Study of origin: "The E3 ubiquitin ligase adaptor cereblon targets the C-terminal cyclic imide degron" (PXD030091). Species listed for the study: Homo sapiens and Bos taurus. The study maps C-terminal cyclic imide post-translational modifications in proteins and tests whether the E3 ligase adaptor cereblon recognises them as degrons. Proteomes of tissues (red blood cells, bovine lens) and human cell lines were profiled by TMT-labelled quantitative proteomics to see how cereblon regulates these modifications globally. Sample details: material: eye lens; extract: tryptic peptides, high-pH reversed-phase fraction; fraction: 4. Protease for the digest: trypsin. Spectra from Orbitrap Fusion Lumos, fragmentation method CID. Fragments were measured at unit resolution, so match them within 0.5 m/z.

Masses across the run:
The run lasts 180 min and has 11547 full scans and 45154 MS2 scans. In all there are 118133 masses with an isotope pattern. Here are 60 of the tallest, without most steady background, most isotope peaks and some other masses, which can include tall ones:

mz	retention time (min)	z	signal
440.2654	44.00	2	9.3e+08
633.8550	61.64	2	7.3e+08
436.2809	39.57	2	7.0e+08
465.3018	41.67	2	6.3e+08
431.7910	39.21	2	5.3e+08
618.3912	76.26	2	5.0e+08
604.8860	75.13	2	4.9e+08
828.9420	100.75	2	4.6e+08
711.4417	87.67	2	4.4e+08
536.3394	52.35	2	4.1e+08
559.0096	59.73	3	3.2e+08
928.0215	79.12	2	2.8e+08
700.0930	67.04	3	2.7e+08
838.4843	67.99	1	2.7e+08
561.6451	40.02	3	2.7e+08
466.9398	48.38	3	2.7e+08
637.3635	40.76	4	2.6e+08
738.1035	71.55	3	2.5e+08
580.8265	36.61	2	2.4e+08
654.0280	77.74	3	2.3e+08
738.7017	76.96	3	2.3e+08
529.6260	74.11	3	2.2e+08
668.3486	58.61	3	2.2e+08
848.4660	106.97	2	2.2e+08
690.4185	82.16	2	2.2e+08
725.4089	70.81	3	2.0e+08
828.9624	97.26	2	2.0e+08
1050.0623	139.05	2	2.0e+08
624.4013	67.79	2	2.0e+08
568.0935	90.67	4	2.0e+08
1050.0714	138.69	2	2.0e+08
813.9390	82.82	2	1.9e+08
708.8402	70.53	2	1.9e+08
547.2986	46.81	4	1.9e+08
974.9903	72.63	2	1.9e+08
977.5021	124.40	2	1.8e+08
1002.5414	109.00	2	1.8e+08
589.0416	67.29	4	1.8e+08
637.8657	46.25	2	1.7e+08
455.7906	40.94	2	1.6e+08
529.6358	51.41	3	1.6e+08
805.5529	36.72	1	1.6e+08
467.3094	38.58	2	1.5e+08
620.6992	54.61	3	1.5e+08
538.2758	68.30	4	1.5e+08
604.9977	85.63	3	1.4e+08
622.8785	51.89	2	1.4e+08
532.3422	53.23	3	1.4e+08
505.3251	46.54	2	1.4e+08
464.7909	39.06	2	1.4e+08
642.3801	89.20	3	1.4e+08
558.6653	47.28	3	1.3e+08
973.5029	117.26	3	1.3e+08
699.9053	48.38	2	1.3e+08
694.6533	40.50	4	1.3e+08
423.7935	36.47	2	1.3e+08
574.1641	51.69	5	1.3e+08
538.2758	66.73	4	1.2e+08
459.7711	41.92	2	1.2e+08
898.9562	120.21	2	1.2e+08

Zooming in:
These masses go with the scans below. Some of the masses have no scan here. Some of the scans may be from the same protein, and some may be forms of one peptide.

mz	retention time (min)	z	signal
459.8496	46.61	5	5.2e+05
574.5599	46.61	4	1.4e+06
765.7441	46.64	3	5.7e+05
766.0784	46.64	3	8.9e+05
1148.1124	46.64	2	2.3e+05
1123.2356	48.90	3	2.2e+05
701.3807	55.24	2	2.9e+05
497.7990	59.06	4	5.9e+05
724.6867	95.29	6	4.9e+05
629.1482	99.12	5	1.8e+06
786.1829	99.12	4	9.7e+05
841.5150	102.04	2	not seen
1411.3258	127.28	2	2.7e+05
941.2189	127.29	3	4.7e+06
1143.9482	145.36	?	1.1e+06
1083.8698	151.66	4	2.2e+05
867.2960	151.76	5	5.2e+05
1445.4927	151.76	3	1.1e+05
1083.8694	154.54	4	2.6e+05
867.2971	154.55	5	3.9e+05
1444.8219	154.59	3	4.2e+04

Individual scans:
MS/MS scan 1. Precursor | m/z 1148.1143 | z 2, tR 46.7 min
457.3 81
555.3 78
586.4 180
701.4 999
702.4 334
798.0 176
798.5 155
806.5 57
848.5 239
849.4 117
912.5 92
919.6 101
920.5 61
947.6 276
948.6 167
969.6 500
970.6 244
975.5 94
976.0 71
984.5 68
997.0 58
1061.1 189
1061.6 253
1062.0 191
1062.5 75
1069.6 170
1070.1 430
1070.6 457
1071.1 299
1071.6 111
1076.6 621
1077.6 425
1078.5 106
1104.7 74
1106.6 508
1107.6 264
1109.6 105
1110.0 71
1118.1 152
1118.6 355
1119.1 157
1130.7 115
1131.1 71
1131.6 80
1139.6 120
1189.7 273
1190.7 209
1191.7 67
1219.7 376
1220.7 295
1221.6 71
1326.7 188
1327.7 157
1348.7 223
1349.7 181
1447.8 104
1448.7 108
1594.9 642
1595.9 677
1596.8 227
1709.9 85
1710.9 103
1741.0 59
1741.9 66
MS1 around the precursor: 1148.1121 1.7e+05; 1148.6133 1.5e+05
Annotation:
ion	m/z
b2	457.3
y4	555.3
b3	586.4
b4	701.4
b4+i	702.4
y11²⁺	798.0
b5	848.5
b5+i	849.4
y5	912.5
a6	919.6
b6	947.6
b6+i	948.6
y6	969.6
y6+i	970.6
b14²⁺	1061.1
b7	1076.6
b7+i	1077.6
y7	1106.6
y7+i	1107.6
b8	1189.7
b8+i	1190.7
y8	1219.7
y8+i	1220.7
b9	1326.7
b9+i	1327.7
y9	1348.7
y9+i	1349.7
y10	1447.8
y10+i	1448.7
y11	1594.9
y11+i	1595.9
y12	1709.9
y12+i	1710.9
b11	1741.0
b11+i	1741.9
Suggested sequence: (tmt)-VQEDFVEIHGK(tmt)HNER [0.99]
Source protein: Alpha-crystallin A chain (CRYAA, P02470)

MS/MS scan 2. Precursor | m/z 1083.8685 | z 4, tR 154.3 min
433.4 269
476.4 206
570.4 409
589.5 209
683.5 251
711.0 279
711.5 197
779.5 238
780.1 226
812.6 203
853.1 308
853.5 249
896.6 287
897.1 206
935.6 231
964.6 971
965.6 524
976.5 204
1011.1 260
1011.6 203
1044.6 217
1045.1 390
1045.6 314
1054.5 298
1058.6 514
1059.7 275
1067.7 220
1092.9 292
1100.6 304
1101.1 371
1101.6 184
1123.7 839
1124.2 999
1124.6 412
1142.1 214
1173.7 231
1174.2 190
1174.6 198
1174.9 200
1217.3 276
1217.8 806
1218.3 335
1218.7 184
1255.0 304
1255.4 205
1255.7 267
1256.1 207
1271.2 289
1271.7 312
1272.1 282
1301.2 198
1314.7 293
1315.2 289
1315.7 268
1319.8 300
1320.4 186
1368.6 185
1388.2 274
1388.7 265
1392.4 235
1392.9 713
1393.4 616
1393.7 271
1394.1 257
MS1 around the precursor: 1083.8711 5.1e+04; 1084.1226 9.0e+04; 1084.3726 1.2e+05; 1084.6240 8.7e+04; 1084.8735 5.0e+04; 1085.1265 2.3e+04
Annotation:
ion	m/z
y2	433.4
b2	476.4
y3	570.4
b3	589.5
y4	683.5
b8²⁺	711.0
b9²⁺	779.5
y5	812.6
b10²⁺	853.1
b11²⁺	896.6
b6	964.6
b6+i	965.6
b7-H2O	1045.6
y7	1058.6
y7+i	1059.7
y15²⁺	1100.6
b15²⁺	1123.7
y8	1173.7
b16²⁺	1174.2
b26³⁺	1255.4
y18²⁺	1271.7
y19²⁺	1314.7
b28³⁺ or y28³⁺	1319.8
y20²⁺	1388.2
b18-H2O²⁺	1393.4
Suggested sequence: (tmt)-FVIFLDVK(tmt)HFSPEDLTVK(tmt)VQEDFVEIHGK(tmt) [0.99]
Source protein: Alpha-crystallin A chain (CRYAA, P02470)

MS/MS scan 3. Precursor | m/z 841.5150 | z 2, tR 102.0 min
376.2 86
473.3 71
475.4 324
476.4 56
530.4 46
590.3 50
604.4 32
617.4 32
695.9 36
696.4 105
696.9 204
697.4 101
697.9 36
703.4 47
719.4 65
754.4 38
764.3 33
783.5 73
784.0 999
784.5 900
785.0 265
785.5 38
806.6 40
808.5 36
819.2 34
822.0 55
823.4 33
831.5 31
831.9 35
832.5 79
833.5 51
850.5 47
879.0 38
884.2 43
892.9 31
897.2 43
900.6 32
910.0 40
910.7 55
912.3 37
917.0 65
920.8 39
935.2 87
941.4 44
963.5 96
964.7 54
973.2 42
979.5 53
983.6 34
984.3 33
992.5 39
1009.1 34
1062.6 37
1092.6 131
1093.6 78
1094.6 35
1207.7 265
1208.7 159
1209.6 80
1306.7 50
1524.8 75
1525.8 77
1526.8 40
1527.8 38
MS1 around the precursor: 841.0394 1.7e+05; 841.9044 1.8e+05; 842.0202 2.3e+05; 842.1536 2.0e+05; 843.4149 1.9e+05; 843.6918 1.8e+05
Annotation:
ion	m/z
y1	376.2
b2	473.3
y2	475.4
y2+i	476.4
y3	590.3
y4	703.4
b4	719.4
y9²⁺	784.0
y5	850.5
y6	963.5
y6+i	964.7
b6	979.5
y7	1062.6
b7	1092.6
b7+i	1093.6
b8	1207.7
b8+i	1208.7
b9	1306.7
Suggested sequence: DK(tmt)FVIFLDVK(tmt) [0.99]
Source protein: Alpha-crystallin A chain (CRYAA, P02470)

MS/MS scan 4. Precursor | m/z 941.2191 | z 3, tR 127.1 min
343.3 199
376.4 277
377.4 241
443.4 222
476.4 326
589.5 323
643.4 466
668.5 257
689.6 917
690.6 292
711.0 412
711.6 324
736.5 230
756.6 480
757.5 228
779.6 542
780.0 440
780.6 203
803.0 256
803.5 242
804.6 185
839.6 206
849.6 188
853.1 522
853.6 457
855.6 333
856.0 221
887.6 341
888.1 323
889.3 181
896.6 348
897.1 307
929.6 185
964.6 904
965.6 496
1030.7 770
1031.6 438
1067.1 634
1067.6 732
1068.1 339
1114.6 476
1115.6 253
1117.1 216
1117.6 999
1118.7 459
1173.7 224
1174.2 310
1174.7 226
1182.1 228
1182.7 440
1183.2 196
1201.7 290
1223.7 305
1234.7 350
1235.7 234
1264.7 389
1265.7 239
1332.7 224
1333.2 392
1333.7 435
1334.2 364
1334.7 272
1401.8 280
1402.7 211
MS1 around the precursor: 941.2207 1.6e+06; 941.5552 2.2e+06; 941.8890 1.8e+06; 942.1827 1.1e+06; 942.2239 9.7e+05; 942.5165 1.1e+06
Compared with scan 2, this peptide measures about 1510.81 Da lighter. The peaks in common include scan 2's b2, b3, b6, b8²⁺, b9²⁺, b10²⁺ and b11²⁺.
Annotation:
ion	m/z
y1	376.4
b2	476.4
b3	589.5
y4	689.6
y4+i	690.6
b8²⁺	711.0
b4	736.5
b9²⁺	779.6
y5	804.6
b5	849.6
b10²⁺	853.1
b11²⁺	896.6
y12²⁺	929.6
b6	964.6
b6+i	965.6
y7	1030.7
y7+i	1031.6
b14²⁺	1067.1
y15²⁺	1117.1
y8	1117.6
y8+i	1118.7
y16²⁺	1173.7
b17²⁺ or y17²⁺	1223.7
y9	1264.7
y9+i	1265.7
y10	1401.8
y10+i	1402.7
Suggested sequence: (tmt)-FVIFLDVK(tmt)HFSPEDLTVK(tmt) [0.99]
Source protein: Alpha-crystallin A chain (CRYAA, P02470)

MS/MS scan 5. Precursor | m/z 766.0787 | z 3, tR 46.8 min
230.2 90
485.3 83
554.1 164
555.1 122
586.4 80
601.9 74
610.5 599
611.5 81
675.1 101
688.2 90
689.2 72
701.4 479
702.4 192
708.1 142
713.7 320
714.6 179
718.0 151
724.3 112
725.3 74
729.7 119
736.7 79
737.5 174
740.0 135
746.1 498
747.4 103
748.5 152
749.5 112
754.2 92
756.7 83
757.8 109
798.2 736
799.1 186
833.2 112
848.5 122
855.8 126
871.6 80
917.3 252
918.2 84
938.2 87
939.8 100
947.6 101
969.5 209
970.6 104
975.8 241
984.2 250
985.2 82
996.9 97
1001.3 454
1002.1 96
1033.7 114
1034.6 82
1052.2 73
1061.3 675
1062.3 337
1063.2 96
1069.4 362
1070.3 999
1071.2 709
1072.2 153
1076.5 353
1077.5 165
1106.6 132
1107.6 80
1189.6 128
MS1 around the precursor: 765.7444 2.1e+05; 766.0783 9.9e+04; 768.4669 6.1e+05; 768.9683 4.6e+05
Annotation:
ion	m/z
y6²⁺	485.3
y7²⁺	554.1
b3	586.4
y8²⁺	610.5
y9²⁺	675.1
b4	701.4
b4+i	702.4
y10²⁺	724.3
y11²⁺	798.2
b5	848.5
y12²⁺	855.8
b12²⁺	939.8
b6	947.6
y6	969.5
y6+i	970.6
y14²⁺	984.2
b13²⁺	996.9
b14-H2O²⁺	1052.2
b14²⁺	1061.3
b7	1076.5
b7+i	1077.5
y7	1106.6
y7+i	1107.6
b8	1189.6
Suggested sequence: (tmt)-VQEDFVEIHGK(tmt)HNER selected as M+1 [0.99]
Source protein: Alpha-crystallin A chain (CRYAA, P02470)

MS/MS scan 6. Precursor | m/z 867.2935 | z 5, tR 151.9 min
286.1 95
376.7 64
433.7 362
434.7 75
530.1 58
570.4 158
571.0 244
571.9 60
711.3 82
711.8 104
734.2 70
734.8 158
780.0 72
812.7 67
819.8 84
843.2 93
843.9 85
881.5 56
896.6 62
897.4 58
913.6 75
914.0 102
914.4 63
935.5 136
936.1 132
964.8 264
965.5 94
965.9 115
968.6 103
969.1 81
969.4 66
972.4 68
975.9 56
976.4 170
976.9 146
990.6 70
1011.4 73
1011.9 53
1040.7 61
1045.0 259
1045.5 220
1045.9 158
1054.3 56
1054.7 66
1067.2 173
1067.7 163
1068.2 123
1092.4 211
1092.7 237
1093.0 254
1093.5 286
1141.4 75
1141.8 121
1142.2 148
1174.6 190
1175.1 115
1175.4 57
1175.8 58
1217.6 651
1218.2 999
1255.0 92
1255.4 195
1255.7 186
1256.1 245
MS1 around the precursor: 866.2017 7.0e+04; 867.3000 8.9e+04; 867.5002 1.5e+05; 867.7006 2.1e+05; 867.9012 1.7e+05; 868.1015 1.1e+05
Same neutral mass as scan 2, at another charge, but 2 min earlier. Shared peaks include that scan's b6, b8²⁺, b11²⁺, b26³⁺, y2, y3 and y5.
Annotation:
ion	m/z
y3²⁺	286.1
y2	433.7
y2+i	434.7
y7²⁺	530.1
y3	570.4
b8²⁺	711.3
y5	812.7
b11²⁺	896.6
b6	964.8
b19³⁺	968.6
y7-H2O	1040.7
b14²⁺	1067.2
b23³⁺	1141.8
b16²⁺ or b24³⁺	1174.6
b25³⁺	1217.6
b26³⁺	1255.4
Suggested sequence: (tmt)-FVIFLDVK(tmt)HFSPEDLTVK(tmt)VQEDFVEIHGK(tmt) [0.99]
Source protein: Alpha-crystallin A chain (CRYAA, P02470)

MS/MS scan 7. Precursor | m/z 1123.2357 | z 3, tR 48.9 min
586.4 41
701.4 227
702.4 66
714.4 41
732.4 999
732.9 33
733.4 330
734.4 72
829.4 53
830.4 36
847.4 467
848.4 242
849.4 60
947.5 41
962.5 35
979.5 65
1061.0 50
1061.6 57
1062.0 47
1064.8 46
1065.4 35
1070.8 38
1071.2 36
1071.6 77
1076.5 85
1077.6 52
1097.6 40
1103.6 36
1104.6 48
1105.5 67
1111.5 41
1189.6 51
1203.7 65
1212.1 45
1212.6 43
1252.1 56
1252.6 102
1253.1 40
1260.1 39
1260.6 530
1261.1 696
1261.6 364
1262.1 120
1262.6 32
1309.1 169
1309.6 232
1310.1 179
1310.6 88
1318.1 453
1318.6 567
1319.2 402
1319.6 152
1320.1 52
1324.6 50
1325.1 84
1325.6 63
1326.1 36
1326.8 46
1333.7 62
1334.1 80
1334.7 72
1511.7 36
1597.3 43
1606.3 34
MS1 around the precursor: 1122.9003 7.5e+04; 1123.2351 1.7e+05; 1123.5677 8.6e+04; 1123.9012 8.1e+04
Annotation:
ion	m/z
b3	586.4
b4	701.4
b4+i	702.4
y6-H2O	714.4
y6	732.4
y7-H2O	829.4
y7	847.4
b6	947.5
y8	962.5
b14²⁺	1061.0
b7	1076.5
b7+i	1077.6
b8	1189.6
b17-NH3²⁺	1252.6
y19²⁺	1260.1
b17²⁺	1261.1
b18-H2O²⁺	1309.1
b18-NH3²⁺	1310.1
b18²⁺	1318.6
y20-NH3²⁺ or y20-H2O²⁺	1325.1
y20²⁺	1334.1
Suggested sequence: (tmt)-VQEDFVEIHGK(tmt)HNERQDDHGYISR selected as M+1 [0.70] or (tmt)-VQEDFVEIHGK(tmt)HN(deam)ERQDDHGYISR [0.15] or (tmt)-VQEDFVEIHGK(tmt)HNERQ(deam)DDHGYISR [0.10]
Either deamidation, or the instrument picked a heavier isotope.
Source protein: Alpha-crystallin A chain (CRYAA, P02470)

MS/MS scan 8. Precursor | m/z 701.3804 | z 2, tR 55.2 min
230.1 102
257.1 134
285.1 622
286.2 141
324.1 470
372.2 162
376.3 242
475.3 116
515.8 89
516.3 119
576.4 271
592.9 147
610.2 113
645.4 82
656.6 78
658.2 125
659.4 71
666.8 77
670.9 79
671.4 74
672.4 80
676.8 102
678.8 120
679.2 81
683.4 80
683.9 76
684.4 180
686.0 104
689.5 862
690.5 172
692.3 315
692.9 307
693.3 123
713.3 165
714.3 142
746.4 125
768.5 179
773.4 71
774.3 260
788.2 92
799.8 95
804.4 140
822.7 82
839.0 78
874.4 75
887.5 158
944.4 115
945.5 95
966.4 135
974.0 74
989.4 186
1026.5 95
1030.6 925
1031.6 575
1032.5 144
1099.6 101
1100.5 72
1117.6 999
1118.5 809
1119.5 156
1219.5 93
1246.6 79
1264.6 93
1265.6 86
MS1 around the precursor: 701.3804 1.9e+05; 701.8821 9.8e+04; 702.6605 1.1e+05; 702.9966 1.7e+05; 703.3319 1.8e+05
Against scan 4, this peptide measures about 1419.89 Da lighter. Shared peaks include that scan's y1, y4, y5, y7, y8 and y9.
Annotation:
ion	m/z
a2	257.1
b2	285.1
b3	372.2
y1	376.3
y2	475.3
y7²⁺	515.8
y3	576.4
y4-H2O	671.4
y4-NH3	672.4
y4	689.5
y4+i	690.5
p-H2O²⁺	692.3
b6	713.3
y5	804.4
b9	1026.5
y7	1030.6
y7+i	1031.6
y8-H2O	1099.6
y8-H2O+i	1100.5
y8	1117.6
y8+i	1118.5
y9-H2O	1246.6
y9	1264.6
y9+i	1265.6
Suggested sequence: HFSPEDLTVK(tmt) [0.99]
Source protein: Alpha-crystallin A chain (CRYAA, P02470)

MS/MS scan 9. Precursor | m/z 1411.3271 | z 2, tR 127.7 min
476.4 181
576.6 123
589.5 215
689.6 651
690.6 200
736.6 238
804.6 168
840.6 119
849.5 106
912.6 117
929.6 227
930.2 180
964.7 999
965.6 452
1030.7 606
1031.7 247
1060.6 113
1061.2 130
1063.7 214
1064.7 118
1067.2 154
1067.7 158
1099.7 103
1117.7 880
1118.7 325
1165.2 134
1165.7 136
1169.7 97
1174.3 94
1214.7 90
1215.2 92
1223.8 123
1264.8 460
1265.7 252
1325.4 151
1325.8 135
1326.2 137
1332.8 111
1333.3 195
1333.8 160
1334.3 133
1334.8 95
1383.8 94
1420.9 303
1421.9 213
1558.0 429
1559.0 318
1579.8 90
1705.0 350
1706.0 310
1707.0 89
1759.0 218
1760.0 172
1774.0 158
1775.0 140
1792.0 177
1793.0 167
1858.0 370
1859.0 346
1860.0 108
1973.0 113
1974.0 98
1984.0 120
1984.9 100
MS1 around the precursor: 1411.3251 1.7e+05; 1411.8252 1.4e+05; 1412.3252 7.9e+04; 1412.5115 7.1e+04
The same neutral mass as scan 4, at another charge. Shared peaks include scan 4's b6, b14²⁺, y4, y5, y7, y8, y9 and y12²⁺.
Annotation:
ion	m/z
b2	476.4
y3	576.6
b3	589.5
y4	689.6
y4+i	690.6
b4	736.6
y5	804.6
b5	849.5
y12²⁺	929.6
b6	964.7
b6+i	965.6
y7	1030.7
y7+i	1031.7
b7	1063.7
b7+i	1064.7
b14²⁺	1067.2
y8-H2O	1099.7
y8	1117.7
y8+i	1118.7
y9	1264.8
y9+i	1265.7
y10-H2O	1383.8
b8	1420.9
b8+i	1421.9
b9	1558.0
b9+i	1559.0
b10	1705.0
b10+i	1706.0
y11	1759.0
y11+i	1760.0
b11-H2O	1774.0
b11	1792.0
b11+i	1793.0
y12	1858.0
y12+i	1859.0
y13	1973.0
y13+i	1974.0
Suggested sequence: (tmt)-FVIFLDVK(tmt)HFSPEDLTVK(tmt) [0.99]
Source protein: Alpha-crystallin A chain (CRYAA, P02470)

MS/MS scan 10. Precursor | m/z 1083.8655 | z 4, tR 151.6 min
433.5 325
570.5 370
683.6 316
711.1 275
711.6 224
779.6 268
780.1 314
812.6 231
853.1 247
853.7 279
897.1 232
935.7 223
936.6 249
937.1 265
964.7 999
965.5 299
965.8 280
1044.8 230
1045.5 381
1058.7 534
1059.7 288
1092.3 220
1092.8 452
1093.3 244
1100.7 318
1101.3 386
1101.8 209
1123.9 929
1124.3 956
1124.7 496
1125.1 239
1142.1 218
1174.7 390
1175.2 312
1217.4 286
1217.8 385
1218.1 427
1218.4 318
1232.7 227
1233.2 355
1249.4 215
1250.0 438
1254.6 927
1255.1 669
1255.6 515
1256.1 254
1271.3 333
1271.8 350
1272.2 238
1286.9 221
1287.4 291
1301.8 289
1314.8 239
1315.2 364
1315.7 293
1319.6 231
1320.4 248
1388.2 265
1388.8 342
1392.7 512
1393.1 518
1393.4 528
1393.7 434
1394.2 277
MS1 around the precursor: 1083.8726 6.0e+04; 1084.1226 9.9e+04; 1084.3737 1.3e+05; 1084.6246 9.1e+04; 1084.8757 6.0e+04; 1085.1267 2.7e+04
Same neutral mass as scan 6, in a different charge state and at about the same time. The peaks in common include scan 6's b6, b8²⁺, b25³⁺, y2, y3 and y5.
Annotation:
ion	m/z
y2	433.5
y3	570.5
y4	683.6
b8²⁺	711.1
b9²⁺	779.6
y5	812.6
b10²⁺	853.1
b6	964.7
b6+i	965.5
y7	1058.7
y7+i	1059.7
y15²⁺	1100.7
b15²⁺ or y23³⁺	1123.9
b25³⁺	1217.8
y18²⁺	1271.3
y19²⁺	1314.8
y28³⁺	1319.6
y20²⁺	1388.2
Suggested sequence: (tmt)-FVIFLDVK(tmt)HFSPEDLTVK(tmt)VQEDFVEIHGK(tmt) [0.99]
Source protein: Alpha-crystallin A chain (CRYAA, P02470)

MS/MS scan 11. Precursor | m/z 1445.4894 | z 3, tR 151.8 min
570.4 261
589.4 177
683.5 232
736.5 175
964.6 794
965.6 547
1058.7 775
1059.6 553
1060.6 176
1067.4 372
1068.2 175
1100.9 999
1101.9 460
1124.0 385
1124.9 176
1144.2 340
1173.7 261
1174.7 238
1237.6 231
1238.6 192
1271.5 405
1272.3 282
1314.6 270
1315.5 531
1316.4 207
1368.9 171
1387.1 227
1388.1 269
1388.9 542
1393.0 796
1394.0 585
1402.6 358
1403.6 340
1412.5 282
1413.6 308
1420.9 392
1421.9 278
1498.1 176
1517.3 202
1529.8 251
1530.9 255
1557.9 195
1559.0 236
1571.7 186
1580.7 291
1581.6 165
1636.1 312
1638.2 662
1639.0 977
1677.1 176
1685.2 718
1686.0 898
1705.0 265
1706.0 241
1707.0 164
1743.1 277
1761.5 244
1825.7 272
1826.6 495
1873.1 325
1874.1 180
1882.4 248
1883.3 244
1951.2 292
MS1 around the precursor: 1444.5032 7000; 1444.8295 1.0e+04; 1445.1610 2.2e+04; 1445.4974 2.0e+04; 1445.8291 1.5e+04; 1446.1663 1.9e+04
Annotation:
ion	m/z
y3	570.4
b3	589.4
y4	683.5
b4	736.5
b6	964.6
b6+i	965.6
y7	1058.7
y7+i	1059.6
b14²⁺	1067.4
y15²⁺	1100.9
b15²⁺ or y23³⁺	1124.0
y8	1173.7
y8+i	1174.7
y18²⁺	1271.5
y19²⁺	1315.5
y20²⁺	1388.9
b18²⁺	1402.6
b8	1420.9
b8+i	1421.9
b9	1557.9
b9+i	1559.0
y22²⁺	1636.1
b22²⁺	1638.2
y23²⁺	1685.2
b10	1705.0
b10+i	1706.0
y24²⁺	1743.1
b24²⁺	1761.5
y26²⁺	1873.1
b26²⁺	1882.4
b27²⁺	1951.2
Suggested sequence: (tmt)-FVIFLDVK(tmt)HFSPEDLTVK(tmt)VQ(deam)EDFVEIHGK(tmt) selected as M+1 [0.55] or (tmt)-FVIFLDVK(tmt)HFSPEDLTVK(tmt)VQEDFVEIHGK(tmt) selected as M+2 [0.35]
Either deamidation, or the instrument picked a heavier isotope.
Source protein: Alpha-crystallin A chain (CRYAA, P02470)

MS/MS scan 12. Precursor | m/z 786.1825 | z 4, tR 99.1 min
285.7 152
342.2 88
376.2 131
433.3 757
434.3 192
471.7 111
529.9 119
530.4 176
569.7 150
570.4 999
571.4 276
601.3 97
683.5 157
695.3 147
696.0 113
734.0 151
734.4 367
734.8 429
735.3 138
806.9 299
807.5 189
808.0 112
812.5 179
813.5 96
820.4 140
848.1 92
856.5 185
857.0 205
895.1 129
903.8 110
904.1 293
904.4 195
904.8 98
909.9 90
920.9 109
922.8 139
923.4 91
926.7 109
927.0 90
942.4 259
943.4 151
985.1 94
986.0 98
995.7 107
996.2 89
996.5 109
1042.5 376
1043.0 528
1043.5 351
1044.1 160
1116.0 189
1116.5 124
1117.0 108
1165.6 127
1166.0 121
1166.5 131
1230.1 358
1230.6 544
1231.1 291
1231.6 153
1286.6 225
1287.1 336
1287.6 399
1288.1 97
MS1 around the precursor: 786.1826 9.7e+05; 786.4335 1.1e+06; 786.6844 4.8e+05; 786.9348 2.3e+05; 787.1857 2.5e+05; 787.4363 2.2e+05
Relative to scan 6, this peptide measures about 1190.73 Da lighter. Recurring here: scan 6's y2, y3, y3²⁺, y5 and y7²⁺.
Annotation:
ion	m/z
y3²⁺	285.7
y4²⁺	342.2
y1	376.2
y2	433.3
y2+i	434.3
b6²⁺ or y10-H2O³⁺	471.7
y7²⁺	529.9
y3	570.4
y3+i	571.4
b3	601.3
y4	683.5
y15³⁺	734.4
b10²⁺	806.9
y5	812.5
y5+i	813.5
b11²⁺	857.0
b19³⁺	904.1
b12²⁺	920.9
b6	942.4
b6+i	943.4
b14²⁺	1043.0
b15²⁺	1116.0
b16²⁺	1165.6
b17²⁺	1230.6
b18²⁺	1287.1
Suggested sequence: (tmt)-HFSPEDLTVK(tmt)VQEDFVEIHGK(tmt) [0.99]
Source protein: Alpha-crystallin A chain (CRYAA, P02470)

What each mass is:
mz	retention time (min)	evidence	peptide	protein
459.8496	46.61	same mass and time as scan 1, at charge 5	(tmt)-VQEDFVEIHGK(tmt)HNER	CRYAA
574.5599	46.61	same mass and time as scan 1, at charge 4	(tmt)-VQEDFVEIHGK(tmt)HNER	CRYAA
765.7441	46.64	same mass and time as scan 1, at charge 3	(tmt)-VQEDFVEIHGK(tmt)HNER	CRYAA
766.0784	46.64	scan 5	(tmt)-VQEDFVEIHGK(tmt)HNER selected as M+1	CRYAA
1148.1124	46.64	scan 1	(tmt)-VQEDFVEIHGK(tmt)HNER	CRYAA
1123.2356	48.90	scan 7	(tmt)-VQEDFVEIHGK(tmt)HNERQDDHGYISR selected as M+1 (uncertain)	CRYAA
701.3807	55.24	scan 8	HFSPEDLTVK(tmt)	CRYAA
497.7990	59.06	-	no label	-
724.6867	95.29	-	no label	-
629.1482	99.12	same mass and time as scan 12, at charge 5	(tmt)-HFSPEDLTVK(tmt)VQEDFVEIHGK(tmt)	CRYAA
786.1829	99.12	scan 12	(tmt)-HFSPEDLTVK(tmt)VQEDFVEIHGK(tmt)	CRYAA
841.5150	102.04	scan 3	DK(tmt)FVIFLDVK(tmt)	CRYAA
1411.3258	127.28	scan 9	(tmt)-FVIFLDVK(tmt)HFSPEDLTVK(tmt)	CRYAA
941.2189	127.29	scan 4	(tmt)-FVIFLDVK(tmt)HFSPEDLTVK(tmt)	CRYAA
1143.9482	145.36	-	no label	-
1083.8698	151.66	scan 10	(tmt)-FVIFLDVK(tmt)HFSPEDLTVK(tmt)VQEDFVEIHGK(tmt)	CRYAA
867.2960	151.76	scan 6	(tmt)-FVIFLDVK(tmt)HFSPEDLTVK(tmt)VQEDFVEIHGK(tmt)	CRYAA
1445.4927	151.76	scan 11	(tmt)-FVIFLDVK(tmt)HFSPEDLTVK(tmt)VQ(deam)EDFVEIHGK(tmt) selected as M+1 (uncertain)	CRYAA
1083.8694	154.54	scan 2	(tmt)-FVIFLDVK(tmt)HFSPEDLTVK(tmt)VQEDFVEIHGK(tmt)	CRYAA
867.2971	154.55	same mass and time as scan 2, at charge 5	(tmt)-FVIFLDVK(tmt)HFSPEDLTVK(tmt)VQEDFVEIHGK(tmt)	CRYAA
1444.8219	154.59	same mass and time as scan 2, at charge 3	(tmt)-FVIFLDVK(tmt)HFSPEDLTVK(tmt)VQEDFVEIHGK(tmt)	CRYAA

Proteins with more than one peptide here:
- Scans 1, 2, 3, 4, 5, 6, 7, 8, 9, 10, 11 and 12: 7 peptides of Alpha-crystallin A chain (CRYAA, P02470). These scans cover residues 69-112 of its 173 residues.